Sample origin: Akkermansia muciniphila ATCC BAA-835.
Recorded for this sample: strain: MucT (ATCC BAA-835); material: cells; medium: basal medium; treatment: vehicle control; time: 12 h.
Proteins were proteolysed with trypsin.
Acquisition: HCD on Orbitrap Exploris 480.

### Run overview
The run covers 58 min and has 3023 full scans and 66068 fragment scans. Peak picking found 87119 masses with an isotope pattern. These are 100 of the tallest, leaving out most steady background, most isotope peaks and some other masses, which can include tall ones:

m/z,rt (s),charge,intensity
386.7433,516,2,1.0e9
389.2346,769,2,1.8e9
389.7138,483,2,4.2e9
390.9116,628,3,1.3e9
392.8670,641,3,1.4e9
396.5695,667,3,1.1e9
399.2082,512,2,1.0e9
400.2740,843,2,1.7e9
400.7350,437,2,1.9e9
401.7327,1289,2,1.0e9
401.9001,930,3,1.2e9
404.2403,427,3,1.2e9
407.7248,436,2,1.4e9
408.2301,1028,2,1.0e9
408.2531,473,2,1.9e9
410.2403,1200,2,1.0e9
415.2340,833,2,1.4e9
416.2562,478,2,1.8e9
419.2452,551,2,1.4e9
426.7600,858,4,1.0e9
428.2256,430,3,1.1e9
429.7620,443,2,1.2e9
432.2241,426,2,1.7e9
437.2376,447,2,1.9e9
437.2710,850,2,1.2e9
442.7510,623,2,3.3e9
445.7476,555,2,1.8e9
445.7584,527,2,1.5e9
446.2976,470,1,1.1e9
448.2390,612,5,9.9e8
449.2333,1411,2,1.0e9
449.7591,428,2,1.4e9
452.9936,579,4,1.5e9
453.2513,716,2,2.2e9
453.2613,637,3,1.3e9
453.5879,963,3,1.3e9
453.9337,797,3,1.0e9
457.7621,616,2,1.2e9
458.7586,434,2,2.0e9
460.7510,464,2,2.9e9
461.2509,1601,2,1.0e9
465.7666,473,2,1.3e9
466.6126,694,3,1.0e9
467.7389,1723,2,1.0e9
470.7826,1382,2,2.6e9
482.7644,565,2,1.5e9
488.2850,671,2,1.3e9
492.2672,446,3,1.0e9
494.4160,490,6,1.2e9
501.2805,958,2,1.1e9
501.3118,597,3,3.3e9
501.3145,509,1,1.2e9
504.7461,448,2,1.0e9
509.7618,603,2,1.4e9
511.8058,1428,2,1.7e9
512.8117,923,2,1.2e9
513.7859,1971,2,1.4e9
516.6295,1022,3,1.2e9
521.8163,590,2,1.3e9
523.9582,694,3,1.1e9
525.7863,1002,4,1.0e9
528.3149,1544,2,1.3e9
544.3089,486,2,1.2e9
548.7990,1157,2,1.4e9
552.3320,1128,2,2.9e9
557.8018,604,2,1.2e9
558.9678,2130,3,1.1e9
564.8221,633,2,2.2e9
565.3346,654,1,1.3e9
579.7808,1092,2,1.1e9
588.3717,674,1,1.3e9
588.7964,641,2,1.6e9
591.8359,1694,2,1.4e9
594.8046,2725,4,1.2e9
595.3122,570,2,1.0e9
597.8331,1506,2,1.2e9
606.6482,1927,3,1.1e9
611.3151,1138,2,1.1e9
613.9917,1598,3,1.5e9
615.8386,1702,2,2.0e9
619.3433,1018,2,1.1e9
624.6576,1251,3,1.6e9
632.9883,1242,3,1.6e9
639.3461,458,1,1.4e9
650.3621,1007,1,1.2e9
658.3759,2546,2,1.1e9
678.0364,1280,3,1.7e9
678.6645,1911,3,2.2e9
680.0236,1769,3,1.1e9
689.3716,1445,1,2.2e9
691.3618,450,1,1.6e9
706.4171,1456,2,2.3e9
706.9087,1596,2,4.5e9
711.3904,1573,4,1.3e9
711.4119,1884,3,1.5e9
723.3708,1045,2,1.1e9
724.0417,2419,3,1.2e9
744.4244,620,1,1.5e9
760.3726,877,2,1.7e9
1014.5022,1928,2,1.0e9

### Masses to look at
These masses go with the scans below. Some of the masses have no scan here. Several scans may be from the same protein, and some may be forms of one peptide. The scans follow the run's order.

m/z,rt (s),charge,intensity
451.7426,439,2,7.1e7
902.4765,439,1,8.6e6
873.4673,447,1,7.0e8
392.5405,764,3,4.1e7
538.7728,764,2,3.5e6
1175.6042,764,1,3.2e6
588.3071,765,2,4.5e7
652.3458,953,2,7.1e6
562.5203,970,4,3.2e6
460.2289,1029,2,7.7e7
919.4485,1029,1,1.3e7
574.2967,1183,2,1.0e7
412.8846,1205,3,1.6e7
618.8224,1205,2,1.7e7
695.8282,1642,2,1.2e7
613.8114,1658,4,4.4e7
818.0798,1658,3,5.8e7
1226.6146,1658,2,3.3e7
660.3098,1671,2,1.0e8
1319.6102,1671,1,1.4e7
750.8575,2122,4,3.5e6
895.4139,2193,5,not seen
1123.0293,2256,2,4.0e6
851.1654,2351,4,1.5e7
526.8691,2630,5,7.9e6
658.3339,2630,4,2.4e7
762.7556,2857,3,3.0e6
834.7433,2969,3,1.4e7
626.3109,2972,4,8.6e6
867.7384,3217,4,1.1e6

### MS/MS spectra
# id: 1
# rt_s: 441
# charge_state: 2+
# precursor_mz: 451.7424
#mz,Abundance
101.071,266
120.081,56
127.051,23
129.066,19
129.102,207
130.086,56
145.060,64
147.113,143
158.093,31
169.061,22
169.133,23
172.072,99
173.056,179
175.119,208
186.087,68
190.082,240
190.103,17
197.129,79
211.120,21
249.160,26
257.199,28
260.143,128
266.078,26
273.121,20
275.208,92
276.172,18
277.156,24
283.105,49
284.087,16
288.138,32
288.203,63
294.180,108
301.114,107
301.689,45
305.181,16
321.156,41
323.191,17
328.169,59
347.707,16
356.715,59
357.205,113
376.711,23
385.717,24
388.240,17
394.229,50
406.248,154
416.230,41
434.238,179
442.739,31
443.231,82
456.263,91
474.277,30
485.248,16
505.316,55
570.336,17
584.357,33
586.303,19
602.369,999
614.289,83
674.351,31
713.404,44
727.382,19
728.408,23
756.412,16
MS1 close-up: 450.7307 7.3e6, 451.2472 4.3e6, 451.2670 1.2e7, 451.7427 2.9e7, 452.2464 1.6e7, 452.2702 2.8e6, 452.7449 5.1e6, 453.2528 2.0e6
Labelled peaks:
imm. Q	101.071
y1-H2O	129.102
y1-NH3	130.086
a2	145.060
y1	147.113
GQ-CO internal	158.093
PV-CO internal	169.133
b2	173.056
GQ internal	186.087
PV internal	197.129
y2-H2O	257.199
MK internal	260.143
a3	273.121
y2	275.208
b3-H2O	283.105
b3-NH3	284.087
b3	301.114
y5++	301.689
PVM internal	328.169
y6-NH3++	357.205
y7-NH3++	385.717
y3-H2O	388.240
y7++	394.229
y3	406.248
prec-H2O++	442.739
prec-NH3++	443.231
PVMK internal	456.263
y4	505.316
y5	602.369
y6-NH3	713.404
Assignment: DGQPVMKK
Confidence: 99%
Source protein: L-fucose isomerase (fucI, B2UN39)

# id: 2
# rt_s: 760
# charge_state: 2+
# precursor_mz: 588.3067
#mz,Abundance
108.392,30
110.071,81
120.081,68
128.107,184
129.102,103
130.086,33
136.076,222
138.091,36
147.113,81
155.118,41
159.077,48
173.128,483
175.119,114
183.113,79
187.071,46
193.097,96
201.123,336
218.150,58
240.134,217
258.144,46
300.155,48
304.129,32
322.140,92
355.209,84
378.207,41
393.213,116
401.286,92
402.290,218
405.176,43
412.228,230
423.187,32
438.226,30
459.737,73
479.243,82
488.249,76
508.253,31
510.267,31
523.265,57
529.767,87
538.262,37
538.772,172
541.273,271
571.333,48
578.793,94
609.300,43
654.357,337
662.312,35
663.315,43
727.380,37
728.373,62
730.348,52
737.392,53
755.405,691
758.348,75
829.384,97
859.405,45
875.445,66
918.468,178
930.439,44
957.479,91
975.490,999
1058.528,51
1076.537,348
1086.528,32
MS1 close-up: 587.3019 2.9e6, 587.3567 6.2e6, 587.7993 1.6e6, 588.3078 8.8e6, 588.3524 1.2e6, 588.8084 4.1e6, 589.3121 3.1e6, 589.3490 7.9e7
Labelled peaks:
imm. H	110.071
y1-H2O	129.102
y1-NH3	130.086
imm. Y	136.076
y1	147.113
TG internal	159.077
a2	173.128
b2-H2O	183.113
EG internal	187.071
b2	201.123
y2	218.150
b3-H2O	240.134
b3	258.144
LEG internal	300.155
TGY-H2O internal	304.129
TGY internal	322.140
y3	355.209
y7++	378.207
y4	412.228
TGYT internal	423.187
y8++	459.737
y9-H2O++	479.243
y9++	488.249
y5-H2O	523.265
y10-H2O++	529.767
y10++	538.772
y5	541.273
y6	654.357
y7-H2O	737.392
y7	755.405
y8	918.468
y9-H2O	957.479
y9	975.490
y10-H2O	1058.528
y10	1076.537
Assignment: VTGYTLEGHAK
Confidence: 99%
Source protein: L-fucose isomerase (fucI, B2UN39)

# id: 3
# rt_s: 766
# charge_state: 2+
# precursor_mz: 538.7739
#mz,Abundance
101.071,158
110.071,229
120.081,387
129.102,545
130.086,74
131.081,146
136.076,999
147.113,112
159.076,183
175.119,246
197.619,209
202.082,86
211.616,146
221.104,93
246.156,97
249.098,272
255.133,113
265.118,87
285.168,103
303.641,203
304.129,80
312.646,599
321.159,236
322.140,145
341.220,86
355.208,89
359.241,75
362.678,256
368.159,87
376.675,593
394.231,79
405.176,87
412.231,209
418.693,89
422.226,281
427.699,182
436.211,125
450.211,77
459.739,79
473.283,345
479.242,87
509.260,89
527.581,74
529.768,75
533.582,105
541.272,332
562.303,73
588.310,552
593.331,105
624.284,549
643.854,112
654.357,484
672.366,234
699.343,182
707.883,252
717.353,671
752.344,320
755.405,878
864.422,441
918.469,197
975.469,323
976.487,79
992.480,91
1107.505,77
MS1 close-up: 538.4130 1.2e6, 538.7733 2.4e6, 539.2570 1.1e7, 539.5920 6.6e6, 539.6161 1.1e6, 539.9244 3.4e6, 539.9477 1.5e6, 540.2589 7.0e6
Compared with scan 2, this peptide measures about 99.07 Da lighter. The two peak together, so the shorter may have broken off the longer in the ion source. The peaks in common include that scan's y1, y3, y4, y5, y6, y7, y8 and y8++. Moved by the same mass: scan 2's b3 to 159.076 (b2 here).
Labelled peaks:
imm. H	110.071
y1-H2O	129.102
y1-NH3	130.086
a2	131.081
imm. Y	136.076
y1	147.113
b2	159.076
b3-H2O	304.129
b3	322.140
y3	355.208
b4-H2O	405.176
y4	412.231
y8++	459.739
y9-H2O++	479.242
prec-H2O++	529.768
y5	541.272
y6	654.357
y7	755.405
y8	918.469
Assignment: TGYTLEGHAK
Confidence: 99%
Source protein: L-fucose isomerase (fucI, B2UN39)

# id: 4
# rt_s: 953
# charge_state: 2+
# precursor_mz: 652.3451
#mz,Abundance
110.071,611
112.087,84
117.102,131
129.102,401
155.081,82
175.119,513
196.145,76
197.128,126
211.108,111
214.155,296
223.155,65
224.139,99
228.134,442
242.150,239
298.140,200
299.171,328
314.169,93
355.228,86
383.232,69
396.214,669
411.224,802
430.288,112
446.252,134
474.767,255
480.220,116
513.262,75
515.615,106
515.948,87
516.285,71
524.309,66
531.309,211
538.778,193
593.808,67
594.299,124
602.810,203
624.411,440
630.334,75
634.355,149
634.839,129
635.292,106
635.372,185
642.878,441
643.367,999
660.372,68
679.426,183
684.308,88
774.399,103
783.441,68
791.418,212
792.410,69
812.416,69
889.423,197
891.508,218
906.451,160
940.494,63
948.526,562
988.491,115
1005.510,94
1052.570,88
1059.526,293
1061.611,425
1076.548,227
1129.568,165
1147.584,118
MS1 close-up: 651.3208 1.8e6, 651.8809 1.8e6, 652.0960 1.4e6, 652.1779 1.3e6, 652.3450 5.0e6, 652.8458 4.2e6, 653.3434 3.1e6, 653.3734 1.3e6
Labelled peaks:
imm. R-NH3	112.087
y1	175.119
b2-NH3	211.108
b2	228.134
b3	299.171
y6++	396.214
y3	430.288
b5	513.262
y9++	538.778
y10-H2O++	593.808
y10-NH3++	594.299
y10++	602.810
y5	660.372
y6-NH3	774.399
y6	791.418
y7-NH3	889.423
y7	906.451
y8-NH3	988.491
y8	1005.510
y9-NH3	1059.526
y9	1076.548
b10	1129.568
Assignment: VQAVDMTEVRR
Confidence: 99%
Source protein: L-fucose isomerase (fucI, B2UN39)

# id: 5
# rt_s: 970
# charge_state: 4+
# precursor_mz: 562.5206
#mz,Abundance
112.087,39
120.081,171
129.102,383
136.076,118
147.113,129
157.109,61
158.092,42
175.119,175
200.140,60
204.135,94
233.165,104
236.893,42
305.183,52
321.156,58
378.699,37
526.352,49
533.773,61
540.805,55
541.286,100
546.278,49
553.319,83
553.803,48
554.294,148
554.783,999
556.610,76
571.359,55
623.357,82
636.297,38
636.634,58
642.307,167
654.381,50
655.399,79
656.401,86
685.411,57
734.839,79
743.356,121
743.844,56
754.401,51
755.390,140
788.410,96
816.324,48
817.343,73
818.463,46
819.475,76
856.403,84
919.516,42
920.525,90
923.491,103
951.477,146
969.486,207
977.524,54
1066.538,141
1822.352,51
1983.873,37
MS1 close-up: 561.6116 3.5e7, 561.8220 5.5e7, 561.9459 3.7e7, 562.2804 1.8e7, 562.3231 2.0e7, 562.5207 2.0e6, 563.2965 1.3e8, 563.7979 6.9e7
Labelled peaks:
y1-H2O	129.102
y1	147.113
y2	204.135
y3	305.183
b11++	554.294
y18++	856.403
Assignment: DGIIHLINSGSAALDGCMACTGK
Confidence: 90%
Source protein: L-fucose isomerase (fucI, B2UN39)
Another precursor seems to contribute: RLTSINCYR, 2+, precursor 563.30. Ions: y1 175.119, b5 571.359, b7 788.410, b8 951.477, y8 969.486

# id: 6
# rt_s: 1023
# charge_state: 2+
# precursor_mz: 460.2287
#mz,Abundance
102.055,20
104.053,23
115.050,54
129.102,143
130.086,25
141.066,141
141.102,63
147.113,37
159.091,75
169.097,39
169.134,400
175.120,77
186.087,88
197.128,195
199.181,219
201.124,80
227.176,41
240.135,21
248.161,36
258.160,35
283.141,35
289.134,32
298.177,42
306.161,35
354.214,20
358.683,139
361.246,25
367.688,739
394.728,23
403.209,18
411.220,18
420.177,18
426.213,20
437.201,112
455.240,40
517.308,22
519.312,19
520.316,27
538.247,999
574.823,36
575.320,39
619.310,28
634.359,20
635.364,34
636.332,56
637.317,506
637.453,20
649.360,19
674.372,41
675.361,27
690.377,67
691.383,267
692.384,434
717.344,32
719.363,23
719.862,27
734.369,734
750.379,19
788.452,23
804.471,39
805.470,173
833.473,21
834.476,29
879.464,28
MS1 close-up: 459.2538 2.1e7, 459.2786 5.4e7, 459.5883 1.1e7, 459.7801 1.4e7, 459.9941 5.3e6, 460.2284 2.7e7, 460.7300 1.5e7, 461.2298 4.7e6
Labelled peaks:
imm. M	104.053
b2	115.050
AP-CO internal	141.102
AP internal	169.097
PV-CO internal	169.134
y1	175.120
b3	186.087
PV internal	197.128
VT internal	201.124
b4	283.141
y2-NH3	289.134
PVT internal	298.177
y2	306.161
y6-H2O++	358.683
y6++	367.688
y7++	403.209
y3-NH3	420.177
y3	437.201
y4	538.247
y5-H2O	619.310
y5	637.317
y6-NH3	717.344
y6	734.369
Assignment: GGAPVTMMR
Confidence: 99%
Source protein: L-fucose isomerase (fucI, B2UN39)

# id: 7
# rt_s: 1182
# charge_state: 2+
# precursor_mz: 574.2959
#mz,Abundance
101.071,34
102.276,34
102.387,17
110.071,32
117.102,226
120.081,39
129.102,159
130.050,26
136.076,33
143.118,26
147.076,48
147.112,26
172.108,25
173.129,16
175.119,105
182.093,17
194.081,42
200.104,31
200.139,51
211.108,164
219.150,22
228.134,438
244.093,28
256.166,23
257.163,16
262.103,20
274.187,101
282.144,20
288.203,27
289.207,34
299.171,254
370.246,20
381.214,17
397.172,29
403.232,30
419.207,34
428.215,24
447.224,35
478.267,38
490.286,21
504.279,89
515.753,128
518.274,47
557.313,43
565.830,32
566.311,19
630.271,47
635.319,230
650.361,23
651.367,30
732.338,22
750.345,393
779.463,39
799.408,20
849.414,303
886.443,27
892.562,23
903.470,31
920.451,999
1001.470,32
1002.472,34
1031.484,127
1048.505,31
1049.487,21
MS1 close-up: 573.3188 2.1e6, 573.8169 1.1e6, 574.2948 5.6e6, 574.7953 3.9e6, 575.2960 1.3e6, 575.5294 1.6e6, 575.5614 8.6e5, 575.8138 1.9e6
Against scan 4, the neutral mass is about 156.10 Da lighter. Recurring here: scan 4's b2, b3 and y1. Moved by the same mass: that scan's y3 to 274.187 (y2 here), y5 to 504.279 (y4 here), y6 to 635.319 (y5 here), y7 to 750.345 (y6 here), y8 to 849.414 (y7 here).
Labelled peaks:
imm. Q	101.071
QA-CO internal	172.108
y1	175.119
QA internal	200.104
a2	200.139
b2-NH3	211.108
b2	228.134
y2-NH3	257.163
y2	274.187
b3-NH3	282.144
b3	299.171
b4-NH3	381.214
y3	403.232
y4	504.279
y9-H2O++	515.753
y5	635.319
y6-H2O	732.338
y6	750.345
y7	849.414
y8	920.451
y9-NH3	1031.484
y9	1048.505
Assignment: VQAVDMTEVR
Confidence: 99%
Source protein: L-fucose isomerase (fucI, B2UN39)
Another precursor seems to contribute: DFRVPPSSDQ, 2+, precursor 574.27. Ions: y1 147.076, y2 262.103, b3 419.207, b4 518.274, y6 630.271, b7 799.408, b8 886.443, b9 1001.470

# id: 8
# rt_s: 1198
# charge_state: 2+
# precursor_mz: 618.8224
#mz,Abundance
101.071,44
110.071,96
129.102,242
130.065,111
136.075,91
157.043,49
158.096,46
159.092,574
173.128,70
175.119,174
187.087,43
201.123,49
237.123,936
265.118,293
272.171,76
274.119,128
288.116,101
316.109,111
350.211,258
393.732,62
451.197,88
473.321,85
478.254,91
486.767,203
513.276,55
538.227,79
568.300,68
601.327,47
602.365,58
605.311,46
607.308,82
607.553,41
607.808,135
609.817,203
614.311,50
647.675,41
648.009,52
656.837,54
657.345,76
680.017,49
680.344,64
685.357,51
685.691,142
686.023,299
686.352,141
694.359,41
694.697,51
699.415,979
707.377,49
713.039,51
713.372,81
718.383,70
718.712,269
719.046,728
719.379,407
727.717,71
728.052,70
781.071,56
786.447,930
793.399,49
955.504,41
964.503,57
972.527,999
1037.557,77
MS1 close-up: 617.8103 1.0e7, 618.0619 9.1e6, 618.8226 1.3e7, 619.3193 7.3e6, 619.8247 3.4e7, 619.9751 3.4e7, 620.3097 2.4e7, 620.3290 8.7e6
Labelled peaks:
imm. Y	136.075
imm. W	159.092
y1	175.119
a2	237.123
b2	265.118
WS internal	274.119
y6++	350.211
y7++	393.732
b3	451.197
y4	473.321
y8-NH3++	478.254
y8++	486.767
b4	538.227
y9++	568.300
y5	602.365
prec-H2O++	609.817
y6	699.415
y7	786.447
y8-NH3	955.504
y8	972.527
Assignment: TYWSPEAVKR
Confidence: 99%
Source protein: L-fucose isomerase (fucI, B2UN39)

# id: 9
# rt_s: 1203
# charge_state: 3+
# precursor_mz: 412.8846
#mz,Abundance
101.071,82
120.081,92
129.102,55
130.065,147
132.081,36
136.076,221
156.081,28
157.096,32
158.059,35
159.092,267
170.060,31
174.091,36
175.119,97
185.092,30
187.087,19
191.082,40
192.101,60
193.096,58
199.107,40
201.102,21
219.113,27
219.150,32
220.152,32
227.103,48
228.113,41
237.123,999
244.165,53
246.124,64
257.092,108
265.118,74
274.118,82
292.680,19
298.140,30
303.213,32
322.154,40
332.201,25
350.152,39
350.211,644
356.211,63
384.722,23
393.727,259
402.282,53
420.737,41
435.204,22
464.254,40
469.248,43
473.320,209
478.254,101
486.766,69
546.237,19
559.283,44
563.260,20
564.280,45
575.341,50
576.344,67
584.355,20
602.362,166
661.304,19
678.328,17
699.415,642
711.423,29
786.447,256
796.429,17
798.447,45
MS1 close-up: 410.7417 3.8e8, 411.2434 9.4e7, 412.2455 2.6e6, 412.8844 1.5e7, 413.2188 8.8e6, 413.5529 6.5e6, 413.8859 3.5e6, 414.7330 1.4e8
The same neutral mass as scan 8, in a different charge state and at about the same time. The peaks in common include scan 8's y1, y4, y5, y6, y6++, y7, y7++ and y8++.
Labelled peaks:
imm. Y	136.076
SP-CO internal	157.096
imm. W	159.092
y1	175.119
SP internal	185.092
PE-CO internal	199.107
PE internal	227.103
a2	237.123
WS-CO internal	246.124
b2	265.118
WS internal	274.118
y5-H2O++	292.680
PEA internal	298.140
y2	303.213
YW-CO internal	322.154
YW internal	350.152
y6++	350.211
y7-H2O++	384.722
y7++	393.727
y3	402.282
y4	473.320
y8-NH3++	478.254
y8++	486.766
y5-H2O	584.355
y5	602.362
y6	699.415
y7	786.447
Assignment: TYWSPEAVKR
Confidence: 99%
Source protein: L-fucose isomerase (fucI, B2UN39)

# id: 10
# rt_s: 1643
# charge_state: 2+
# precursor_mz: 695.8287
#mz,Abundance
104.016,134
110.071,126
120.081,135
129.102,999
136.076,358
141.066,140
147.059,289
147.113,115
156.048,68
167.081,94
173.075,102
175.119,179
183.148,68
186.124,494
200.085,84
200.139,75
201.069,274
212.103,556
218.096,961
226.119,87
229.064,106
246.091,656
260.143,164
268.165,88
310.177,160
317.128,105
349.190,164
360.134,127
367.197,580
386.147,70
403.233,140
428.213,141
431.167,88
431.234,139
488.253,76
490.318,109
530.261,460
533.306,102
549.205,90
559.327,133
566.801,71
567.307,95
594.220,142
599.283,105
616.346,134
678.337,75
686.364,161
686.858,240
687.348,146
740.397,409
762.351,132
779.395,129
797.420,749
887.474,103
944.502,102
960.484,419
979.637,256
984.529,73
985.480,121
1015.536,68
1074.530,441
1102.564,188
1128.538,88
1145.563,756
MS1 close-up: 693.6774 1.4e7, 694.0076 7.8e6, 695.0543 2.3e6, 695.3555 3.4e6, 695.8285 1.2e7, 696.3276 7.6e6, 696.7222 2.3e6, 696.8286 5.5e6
Labelled peaks:
imm. Y	136.076
GK internal	186.124
a2	218.096
b2	246.091
GPL internal	268.165
y2	310.177
b3	317.128
C[Propionamide]AN internal	360.134
y3	367.197
b4	431.167
y4	530.261
PLYGK internal	559.327
y6	740.397
y7	797.420
y8	960.484
y9	1074.530
y10-NH3	1128.538
y10	1145.563
Assignment: AC[Propionamide]ANYGPLYGKY
Confidence: 75%
Source protein: L-fucose isomerase (fucI, B2UN39), if the peptide is right

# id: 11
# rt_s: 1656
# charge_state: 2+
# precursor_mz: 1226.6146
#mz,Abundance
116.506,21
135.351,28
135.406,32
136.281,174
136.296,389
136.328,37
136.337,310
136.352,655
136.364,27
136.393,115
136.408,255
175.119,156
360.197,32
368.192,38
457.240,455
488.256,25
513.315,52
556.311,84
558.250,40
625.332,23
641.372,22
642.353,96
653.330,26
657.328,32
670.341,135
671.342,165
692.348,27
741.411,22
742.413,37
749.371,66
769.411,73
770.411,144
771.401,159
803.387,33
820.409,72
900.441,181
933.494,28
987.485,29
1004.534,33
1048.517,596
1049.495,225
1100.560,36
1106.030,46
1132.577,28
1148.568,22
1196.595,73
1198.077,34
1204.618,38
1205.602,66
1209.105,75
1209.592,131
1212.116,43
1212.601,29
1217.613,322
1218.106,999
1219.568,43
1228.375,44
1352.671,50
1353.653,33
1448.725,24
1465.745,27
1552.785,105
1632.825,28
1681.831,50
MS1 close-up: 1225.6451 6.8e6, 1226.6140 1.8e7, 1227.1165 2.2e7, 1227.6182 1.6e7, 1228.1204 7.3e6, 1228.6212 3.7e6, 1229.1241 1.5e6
Labelled peaks:
y1	175.119
y3	360.197
y4	488.256
b4	513.315
b5-NH3	625.332
b5	642.353
y6	692.348
y7	749.371
b6	771.401
y8-NH3	803.387
y8	820.409
b7	900.441
y9	933.494
b8	987.485
y10	1004.534
y19++	1048.517
b9	1100.560
y20++	1106.030
y11	1132.577
prec-H2O++	1217.613
prec-NH3++	1218.106
y13	1352.671
b12	1448.725
y14	1465.745
y15	1552.785
b14	1632.825
y16	1681.831
Assignment: KIDREEESLGYQAIAGGFQGQR
Confidence: 99%
Source protein: L-fucose isomerase (fucI, B2UN39)

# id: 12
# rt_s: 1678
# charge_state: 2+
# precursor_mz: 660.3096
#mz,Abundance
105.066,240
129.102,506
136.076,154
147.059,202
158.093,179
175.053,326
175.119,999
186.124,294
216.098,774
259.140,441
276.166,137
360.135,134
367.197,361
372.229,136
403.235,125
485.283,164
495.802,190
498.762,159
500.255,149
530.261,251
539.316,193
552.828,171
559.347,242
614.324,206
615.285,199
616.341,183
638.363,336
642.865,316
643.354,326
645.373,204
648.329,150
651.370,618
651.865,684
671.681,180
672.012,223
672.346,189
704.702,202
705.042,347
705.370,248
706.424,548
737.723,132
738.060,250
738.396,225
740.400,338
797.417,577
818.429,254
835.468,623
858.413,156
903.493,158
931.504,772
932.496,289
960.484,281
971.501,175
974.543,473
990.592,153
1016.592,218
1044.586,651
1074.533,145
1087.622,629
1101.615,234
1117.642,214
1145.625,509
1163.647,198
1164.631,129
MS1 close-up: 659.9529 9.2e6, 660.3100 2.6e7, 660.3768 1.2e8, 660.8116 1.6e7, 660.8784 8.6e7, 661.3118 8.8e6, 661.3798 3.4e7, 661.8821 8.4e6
Labelled peaks:
imm. Y	136.076
a2	147.059
b2	175.053
b4	360.135
y3	367.197
y4	530.261
y5	643.354
y6	740.400
y7	797.417
y8	960.484
y9	1074.533
Assignment: ACANYGPLYGKY
Confidence: 99%
Source protein: L-fucose isomerase (fucI, B2UN39)
Another precursor seems to contribute: SQLREFGLLTR, 2+, precursor 660.38. Ions: y1 175.119, b2 216.098, y2 276.166, b4 485.283, b5 614.324, y6 706.424, y7 835.468, b8 931.504, b9 1044.586

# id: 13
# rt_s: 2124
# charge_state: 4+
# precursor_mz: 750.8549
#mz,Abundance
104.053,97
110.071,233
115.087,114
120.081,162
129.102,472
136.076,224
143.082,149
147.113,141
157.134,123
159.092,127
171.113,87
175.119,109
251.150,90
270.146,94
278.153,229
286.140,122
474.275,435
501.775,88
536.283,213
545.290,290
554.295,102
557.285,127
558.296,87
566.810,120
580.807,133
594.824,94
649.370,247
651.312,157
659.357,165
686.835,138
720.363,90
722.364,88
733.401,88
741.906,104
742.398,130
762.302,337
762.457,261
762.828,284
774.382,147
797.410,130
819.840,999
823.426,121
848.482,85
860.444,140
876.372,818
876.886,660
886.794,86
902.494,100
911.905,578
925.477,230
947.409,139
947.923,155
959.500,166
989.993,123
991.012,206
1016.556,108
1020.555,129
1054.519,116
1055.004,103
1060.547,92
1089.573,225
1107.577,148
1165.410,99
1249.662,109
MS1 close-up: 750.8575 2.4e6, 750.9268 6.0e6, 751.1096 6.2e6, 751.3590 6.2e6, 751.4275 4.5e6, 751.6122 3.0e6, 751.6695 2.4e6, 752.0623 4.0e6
Labelled peaks:
imm. M	104.053
imm. H	110.071
AA-CO internal	115.087
y1-H2O	129.102
AA internal	143.082
y1	147.113
GI internal	171.113
IH internal	251.150
y2	278.153
b3	286.140
y4	474.275
b10-H2O++	501.775
b5	536.283
b11-H2O++	545.290
b11++	554.295
b12-H2O++	580.807
b6	649.370
y6	659.357
b7	762.457
y15-NH3++	762.828
y7	774.382
y16++	819.840
y17++	876.372
y18++	911.905
y19++	947.409
y9	959.500
b10	1020.555
y10	1060.547
b11-H2O	1089.573
b11	1107.577
b13	1249.662
Assignment: DGIIHLINSGSAALD[Dehydrated]GCM[Oxidation]ACTGKDGQPVMK
Confidence: 75%
Also possible: DGIIHLINSGSAALDGCM[Oxidation]ACT[Dehydrated]GKDGQPVMK, probability 10%
Localization is not certain.
Source protein: L-fucose isomerase (fucI, B2UN39)

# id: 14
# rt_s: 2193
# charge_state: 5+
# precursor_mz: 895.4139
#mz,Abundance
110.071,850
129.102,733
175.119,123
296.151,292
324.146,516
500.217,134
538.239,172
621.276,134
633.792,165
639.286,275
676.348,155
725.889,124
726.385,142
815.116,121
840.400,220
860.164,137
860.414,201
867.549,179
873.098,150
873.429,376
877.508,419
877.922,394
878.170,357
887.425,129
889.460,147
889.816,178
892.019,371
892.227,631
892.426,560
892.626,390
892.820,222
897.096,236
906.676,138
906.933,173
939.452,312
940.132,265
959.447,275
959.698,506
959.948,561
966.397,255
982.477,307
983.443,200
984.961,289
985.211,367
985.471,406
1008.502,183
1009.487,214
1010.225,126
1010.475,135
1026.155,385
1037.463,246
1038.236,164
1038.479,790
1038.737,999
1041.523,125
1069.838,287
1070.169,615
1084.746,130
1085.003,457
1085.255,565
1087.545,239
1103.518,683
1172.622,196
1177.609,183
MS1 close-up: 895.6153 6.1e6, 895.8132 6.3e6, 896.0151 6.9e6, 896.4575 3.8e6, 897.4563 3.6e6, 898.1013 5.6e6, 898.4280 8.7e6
Labelled peaks:
imm. H	110.071
y1	175.119
a2	296.151
b2	324.146
b4	538.239
b5-H2O	621.276
b11++	633.792
b5	639.286
y12++	676.348
y22+++	873.098
y22+++ 13C	873.429
y15-NH3++	887.425
prec-NH3^5	892.019
prec-NH3^5 13C	892.227
prec-NH3^5 13C2	892.426
prec-NH3^5 13C3	892.626
y24+++	939.452
b8	966.397
y25+++	982.477
y26+++	1026.155
y27+++	1069.838
y27+++ 13C	1070.169
y28+++	1103.518
Assignment: HWDVTPDDAKTMMEQAVWCPANREYFRGGGYSVHYVTR
Confidence: 90%
Source protein: L-fucose isomerase (fucI, B2UN39)

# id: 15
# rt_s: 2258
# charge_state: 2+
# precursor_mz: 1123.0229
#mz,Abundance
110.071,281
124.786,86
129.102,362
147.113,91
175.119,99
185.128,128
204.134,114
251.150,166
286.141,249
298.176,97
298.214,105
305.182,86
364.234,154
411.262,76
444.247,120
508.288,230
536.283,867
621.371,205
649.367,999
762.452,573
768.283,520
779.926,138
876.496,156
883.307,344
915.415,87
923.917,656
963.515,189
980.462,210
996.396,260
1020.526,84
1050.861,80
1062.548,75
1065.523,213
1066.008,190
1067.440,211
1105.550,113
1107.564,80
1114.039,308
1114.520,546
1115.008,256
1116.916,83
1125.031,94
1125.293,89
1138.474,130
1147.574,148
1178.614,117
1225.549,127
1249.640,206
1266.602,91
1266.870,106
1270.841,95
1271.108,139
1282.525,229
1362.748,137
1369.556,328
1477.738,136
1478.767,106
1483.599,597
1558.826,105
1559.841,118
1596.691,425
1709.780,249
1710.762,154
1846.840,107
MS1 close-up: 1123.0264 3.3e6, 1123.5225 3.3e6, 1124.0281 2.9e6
Labelled peaks:
imm. H	110.071
y1-H2O	129.102
y1	147.113
AL internal	185.128
y2	204.134
IH internal	251.150
b3	286.141
IIH internal	364.234
a5	508.288
b5	536.283
a6	621.371
b6	649.367
b7	762.452
y8	768.283
b8	876.496
y9	883.307
y19-NH3++	915.415
y19++	923.917
b9	963.515
y20++	980.462
y10	996.396
y22++	1065.523
y11	1067.440
b11	1107.564
prec-H2O++	1114.039
prec-NH3++	1114.520
y12	1138.474
b12	1178.614
b13	1249.640
y14	1282.525
b14	1362.748
y15	1369.556
y16	1483.599
y17	1596.691
y18	1709.780
y19	1846.840
Assignment: DGIIHLINSGSAALDGCM[Oxidation]ACT[Dehydrated]GK
Confidence: 35%
Source protein: L-fucose isomerase (fucI, B2UN39), if the peptide is right

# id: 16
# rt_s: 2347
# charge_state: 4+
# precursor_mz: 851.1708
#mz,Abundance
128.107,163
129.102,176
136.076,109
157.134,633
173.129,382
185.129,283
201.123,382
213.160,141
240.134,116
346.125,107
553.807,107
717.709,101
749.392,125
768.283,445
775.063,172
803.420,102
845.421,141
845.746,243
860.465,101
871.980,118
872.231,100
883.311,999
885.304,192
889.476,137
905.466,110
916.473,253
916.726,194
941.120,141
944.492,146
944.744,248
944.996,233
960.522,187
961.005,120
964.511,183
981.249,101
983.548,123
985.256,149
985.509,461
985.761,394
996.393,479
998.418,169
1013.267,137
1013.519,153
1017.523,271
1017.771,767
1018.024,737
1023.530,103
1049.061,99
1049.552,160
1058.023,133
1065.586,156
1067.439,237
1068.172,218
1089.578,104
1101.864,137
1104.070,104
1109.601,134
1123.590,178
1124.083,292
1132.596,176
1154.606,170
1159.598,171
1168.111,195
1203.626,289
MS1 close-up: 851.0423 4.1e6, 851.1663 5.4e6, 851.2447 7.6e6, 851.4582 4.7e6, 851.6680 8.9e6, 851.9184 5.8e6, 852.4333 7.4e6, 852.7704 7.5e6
Labelled peaks:
y1-H2O	129.102
imm. Y	136.076
a2	173.129
b2	201.123
b3-H2O	240.134
y8	768.283
y9	883.311
y10	996.393
y11	1067.439
b22-H2O++	1123.590
b22-NH3++	1124.083
b22++	1132.596
b23-NH3++	1159.598
b23++	1168.111
b24++	1203.626
Assignment: VTGYTLEGHAKDGIIHLINSGSAALDGCM[Oxidation]ACT[Dehydrated]GK
Confidence: 35%
Source protein: L-fucose isomerase (fucI, B2UN39), if the peptide is right

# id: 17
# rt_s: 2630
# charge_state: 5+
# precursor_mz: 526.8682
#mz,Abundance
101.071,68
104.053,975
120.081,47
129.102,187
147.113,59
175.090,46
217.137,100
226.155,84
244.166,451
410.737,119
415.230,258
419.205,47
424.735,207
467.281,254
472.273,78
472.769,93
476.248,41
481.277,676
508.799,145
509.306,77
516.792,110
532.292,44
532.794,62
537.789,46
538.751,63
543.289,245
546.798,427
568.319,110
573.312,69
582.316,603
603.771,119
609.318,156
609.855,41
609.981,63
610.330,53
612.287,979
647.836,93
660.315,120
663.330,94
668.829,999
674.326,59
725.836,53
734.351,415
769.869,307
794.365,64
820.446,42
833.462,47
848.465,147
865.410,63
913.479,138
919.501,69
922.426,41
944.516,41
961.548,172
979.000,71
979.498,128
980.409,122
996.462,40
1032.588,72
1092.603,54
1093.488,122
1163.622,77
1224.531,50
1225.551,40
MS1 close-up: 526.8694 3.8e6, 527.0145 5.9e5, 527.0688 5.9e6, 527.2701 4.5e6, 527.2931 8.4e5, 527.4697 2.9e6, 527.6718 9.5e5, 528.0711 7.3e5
Labelled peaks:
imm. Q	101.071
imm. M	104.053
imm. F	120.081
y1-H2O	129.102
y1	147.113
y2-H2O	226.155
y2	244.166
y4	415.230
FRD internal	419.205
b7++	424.735
b8-H2O++	472.273
b8++	481.277
IFRD internal	532.292
b9-H2O++	537.789
y9++	538.751
y5	543.289
b9++	546.798
b10-H2O++	573.312
b10++	582.316
y10-NH3++	603.771
b15+++	609.318
y10++	612.287
b11++	647.836
y11-NH3++	660.315
y11++	668.829
y6	674.326
y12-NH3++	725.836
y12++	734.351
y13++	769.869
b7	848.465
b15++	913.479
b8-NH3	944.516
b8	961.548
b16++	979.000
b16++ 13C	979.498
b10	1163.622
Assignment: KTFRESVLMAMIFRDMMQGNPK
Confidence: 99%
Source protein: L-fucose isomerase (fucI, B2UN39)

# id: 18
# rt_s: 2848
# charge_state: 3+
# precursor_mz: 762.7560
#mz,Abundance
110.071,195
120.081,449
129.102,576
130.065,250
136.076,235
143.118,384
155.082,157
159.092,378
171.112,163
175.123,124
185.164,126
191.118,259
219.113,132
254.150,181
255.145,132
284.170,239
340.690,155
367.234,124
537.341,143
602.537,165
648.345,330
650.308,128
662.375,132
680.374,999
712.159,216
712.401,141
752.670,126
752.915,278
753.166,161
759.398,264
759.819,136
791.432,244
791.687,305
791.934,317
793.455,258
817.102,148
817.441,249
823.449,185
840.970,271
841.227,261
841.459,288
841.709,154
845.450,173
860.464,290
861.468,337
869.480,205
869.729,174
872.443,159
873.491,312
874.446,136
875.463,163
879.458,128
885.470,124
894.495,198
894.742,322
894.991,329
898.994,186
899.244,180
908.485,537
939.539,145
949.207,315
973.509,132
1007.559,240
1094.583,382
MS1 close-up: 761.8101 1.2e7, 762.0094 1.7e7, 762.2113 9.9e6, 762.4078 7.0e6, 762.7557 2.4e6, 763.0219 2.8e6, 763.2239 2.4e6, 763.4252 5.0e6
Labelled peaks:
imm. H	110.071
y1-H2O	129.102
a2	143.118
imm. W	159.092
b2	171.112
GPV internal	254.150
y2	284.170
y6++	340.690
LGPV internal	367.234
b6	537.341
y6	680.374
y7	793.455
y16++	875.463
y8	908.485
y9	1007.559
y10	1094.583
Assignment: GLGPVLIVAEGWSVDLPAEVHK
Confidence: 90%
Source protein: L-fucose isomerase (fucI, B2UN39)

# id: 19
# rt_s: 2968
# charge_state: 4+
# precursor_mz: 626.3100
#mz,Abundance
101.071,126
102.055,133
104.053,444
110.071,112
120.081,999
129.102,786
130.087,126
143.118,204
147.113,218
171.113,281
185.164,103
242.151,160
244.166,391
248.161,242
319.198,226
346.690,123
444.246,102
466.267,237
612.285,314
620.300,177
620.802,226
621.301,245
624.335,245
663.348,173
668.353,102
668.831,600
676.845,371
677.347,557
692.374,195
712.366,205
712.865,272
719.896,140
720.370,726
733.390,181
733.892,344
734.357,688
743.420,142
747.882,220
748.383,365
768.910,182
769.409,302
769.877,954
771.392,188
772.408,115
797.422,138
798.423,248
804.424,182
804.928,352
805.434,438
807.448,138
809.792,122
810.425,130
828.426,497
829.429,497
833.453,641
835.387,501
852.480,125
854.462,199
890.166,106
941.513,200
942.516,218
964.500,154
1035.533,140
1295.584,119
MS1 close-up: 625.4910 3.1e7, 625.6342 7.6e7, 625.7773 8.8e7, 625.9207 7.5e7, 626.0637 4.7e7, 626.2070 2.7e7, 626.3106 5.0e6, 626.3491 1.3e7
Compared with scan 17, this peptide measures about 128.09 Da lighter. Recurring here: scan 17's y1, y2, y10++, y11++, y12++ and y13++. Shifted by that mass: that scan's b7 to 720.370 (b6 here), b8 to 833.453 (b7 here), b10 to 1035.533 (b9 here).
Labelled peaks:
imm. Q	101.071
imm. E	102.055
imm. M	104.053
imm. F	120.081
y1-H2O	129.102
y1-NH3	130.087
y1	147.113
y2	244.166
y10++	612.285
b5	621.301
y11++	668.831
a6	692.374
b6	720.370
y12++	734.357
y13++	769.877
b7	833.453
y14++	835.387
b8	964.500
b9	1035.533
Assignment: TFRESVLMAMIFRDMMQGNPK
Confidence: 90%
Source protein: L-fucose isomerase (fucI, B2UN39)

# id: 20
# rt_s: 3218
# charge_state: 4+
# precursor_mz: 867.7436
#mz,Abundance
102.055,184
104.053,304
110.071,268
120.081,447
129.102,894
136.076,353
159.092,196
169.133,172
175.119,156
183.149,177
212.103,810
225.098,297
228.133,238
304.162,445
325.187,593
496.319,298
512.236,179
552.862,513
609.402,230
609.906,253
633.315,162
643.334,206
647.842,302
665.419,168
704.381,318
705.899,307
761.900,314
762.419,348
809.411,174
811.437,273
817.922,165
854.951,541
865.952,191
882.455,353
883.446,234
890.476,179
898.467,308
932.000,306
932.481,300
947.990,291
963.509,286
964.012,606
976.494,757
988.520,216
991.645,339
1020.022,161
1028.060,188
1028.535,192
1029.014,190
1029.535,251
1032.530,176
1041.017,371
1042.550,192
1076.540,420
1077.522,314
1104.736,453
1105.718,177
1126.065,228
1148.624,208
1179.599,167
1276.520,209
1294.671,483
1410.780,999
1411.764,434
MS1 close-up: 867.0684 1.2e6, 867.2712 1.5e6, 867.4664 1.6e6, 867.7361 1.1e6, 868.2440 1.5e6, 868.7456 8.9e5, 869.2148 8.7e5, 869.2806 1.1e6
Labelled peaks:
imm. E	102.055
imm. H	110.071
imm. W	159.092
y1	175.119
b2	228.133
y2	304.162
GLGP internal	325.187
b10++	496.319
b11++	552.862
b12++	609.402
b12++ 13C	609.906
y5	633.315
y11++	647.842
y12++	704.381
y13++	761.900
y14++	811.437
y15++	854.951
y7	898.467
y16++	947.990
y17++	976.494
b10	991.645
y18++	1041.017
y19++	1076.540
b11	1104.736
y20++	1126.065
y10-H2O	1179.599
y11	1294.671
Assignment: LNIVKGLGPVLIVAEGWSVDLPAEVHKTLDER
Confidence: 90%
Source protein: L-fucose isomerase (fucI, B2UN39)

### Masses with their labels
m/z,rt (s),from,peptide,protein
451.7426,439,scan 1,DGQPVMKK,fucI
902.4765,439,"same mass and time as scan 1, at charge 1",DGQPVMKK,fucI
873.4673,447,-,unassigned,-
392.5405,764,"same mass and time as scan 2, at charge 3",VTGYTLEGHAK,fucI
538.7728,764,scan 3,TGYTLEGHAK,fucI
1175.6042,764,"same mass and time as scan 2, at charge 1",VTGYTLEGHAK,fucI
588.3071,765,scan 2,VTGYTLEGHAK,fucI
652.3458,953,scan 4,VQAVDMTEVRR,fucI
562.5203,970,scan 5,DGIIHLINSGSAALDGCMACTGK,fucI
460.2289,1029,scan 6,GGAPVTMMR,fucI
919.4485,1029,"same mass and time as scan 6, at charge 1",GGAPVTMMR,fucI
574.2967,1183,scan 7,VQAVDMTEVR,fucI
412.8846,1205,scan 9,TYWSPEAVKR,fucI
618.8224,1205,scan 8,TYWSPEAVKR,fucI
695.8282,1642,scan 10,AC[Propionamide]ANYGPLYGKY (uncertain),"fucI, if the peptide is right"
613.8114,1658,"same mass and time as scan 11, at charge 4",KIDREEESLGYQAIAGGFQGQR,fucI
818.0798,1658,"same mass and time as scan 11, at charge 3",KIDREEESLGYQAIAGGFQGQR,fucI
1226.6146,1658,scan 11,KIDREEESLGYQAIAGGFQGQR,fucI
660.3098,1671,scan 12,ACANYGPLYGKY,fucI
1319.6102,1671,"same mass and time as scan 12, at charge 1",ACANYGPLYGKY,fucI
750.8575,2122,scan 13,DGIIHLINSGSAALD[Dehydrated]GCM[Oxidation]ACTGKDGQPVMK (site uncertain),fucI
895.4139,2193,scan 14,HWDVTPDDAKTMMEQAVWCPANREYFRGGGYSVHYVTR,fucI
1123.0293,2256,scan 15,DGIIHLINSGSAALDGCM[Oxidation]ACT[Dehydrated]GK (only a guess),"fucI, if the peptide is right"
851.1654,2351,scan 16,VTGYTLEGHAKDGIIHLINSGSAALDGCM[Oxidation]ACT[Dehydrated]GK (only a guess),"fucI, if the peptide is right"
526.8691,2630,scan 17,KTFRESVLMAMIFRDMMQGNPK,fucI
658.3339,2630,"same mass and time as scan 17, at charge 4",KTFRESVLMAMIFRDMMQGNPK,fucI
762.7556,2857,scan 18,GLGPVLIVAEGWSVDLPAEVHK,fucI
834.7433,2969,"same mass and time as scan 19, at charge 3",TFRESVLMAMIFRDMMQGNPK,fucI
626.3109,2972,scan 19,TFRESVLMAMIFRDMMQGNPK,fucI
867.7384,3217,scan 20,LNIVKGLGPVLIVAEGWSVDLPAEVHKTLDER,fucI

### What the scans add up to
- Scans 1, 2, 3, 4, 5, 6, 7, 8, 9, 11, 12, 13, 14, 17, 18, 19 and 20: 16 peptides of L-fucose isomerase (fucI, B2UN39). These scans cover residues 204-214, 257-278, 281-302, 363-493 and 581-592 of its 592 residues. Scans 10, 15 and 16 may belong here too.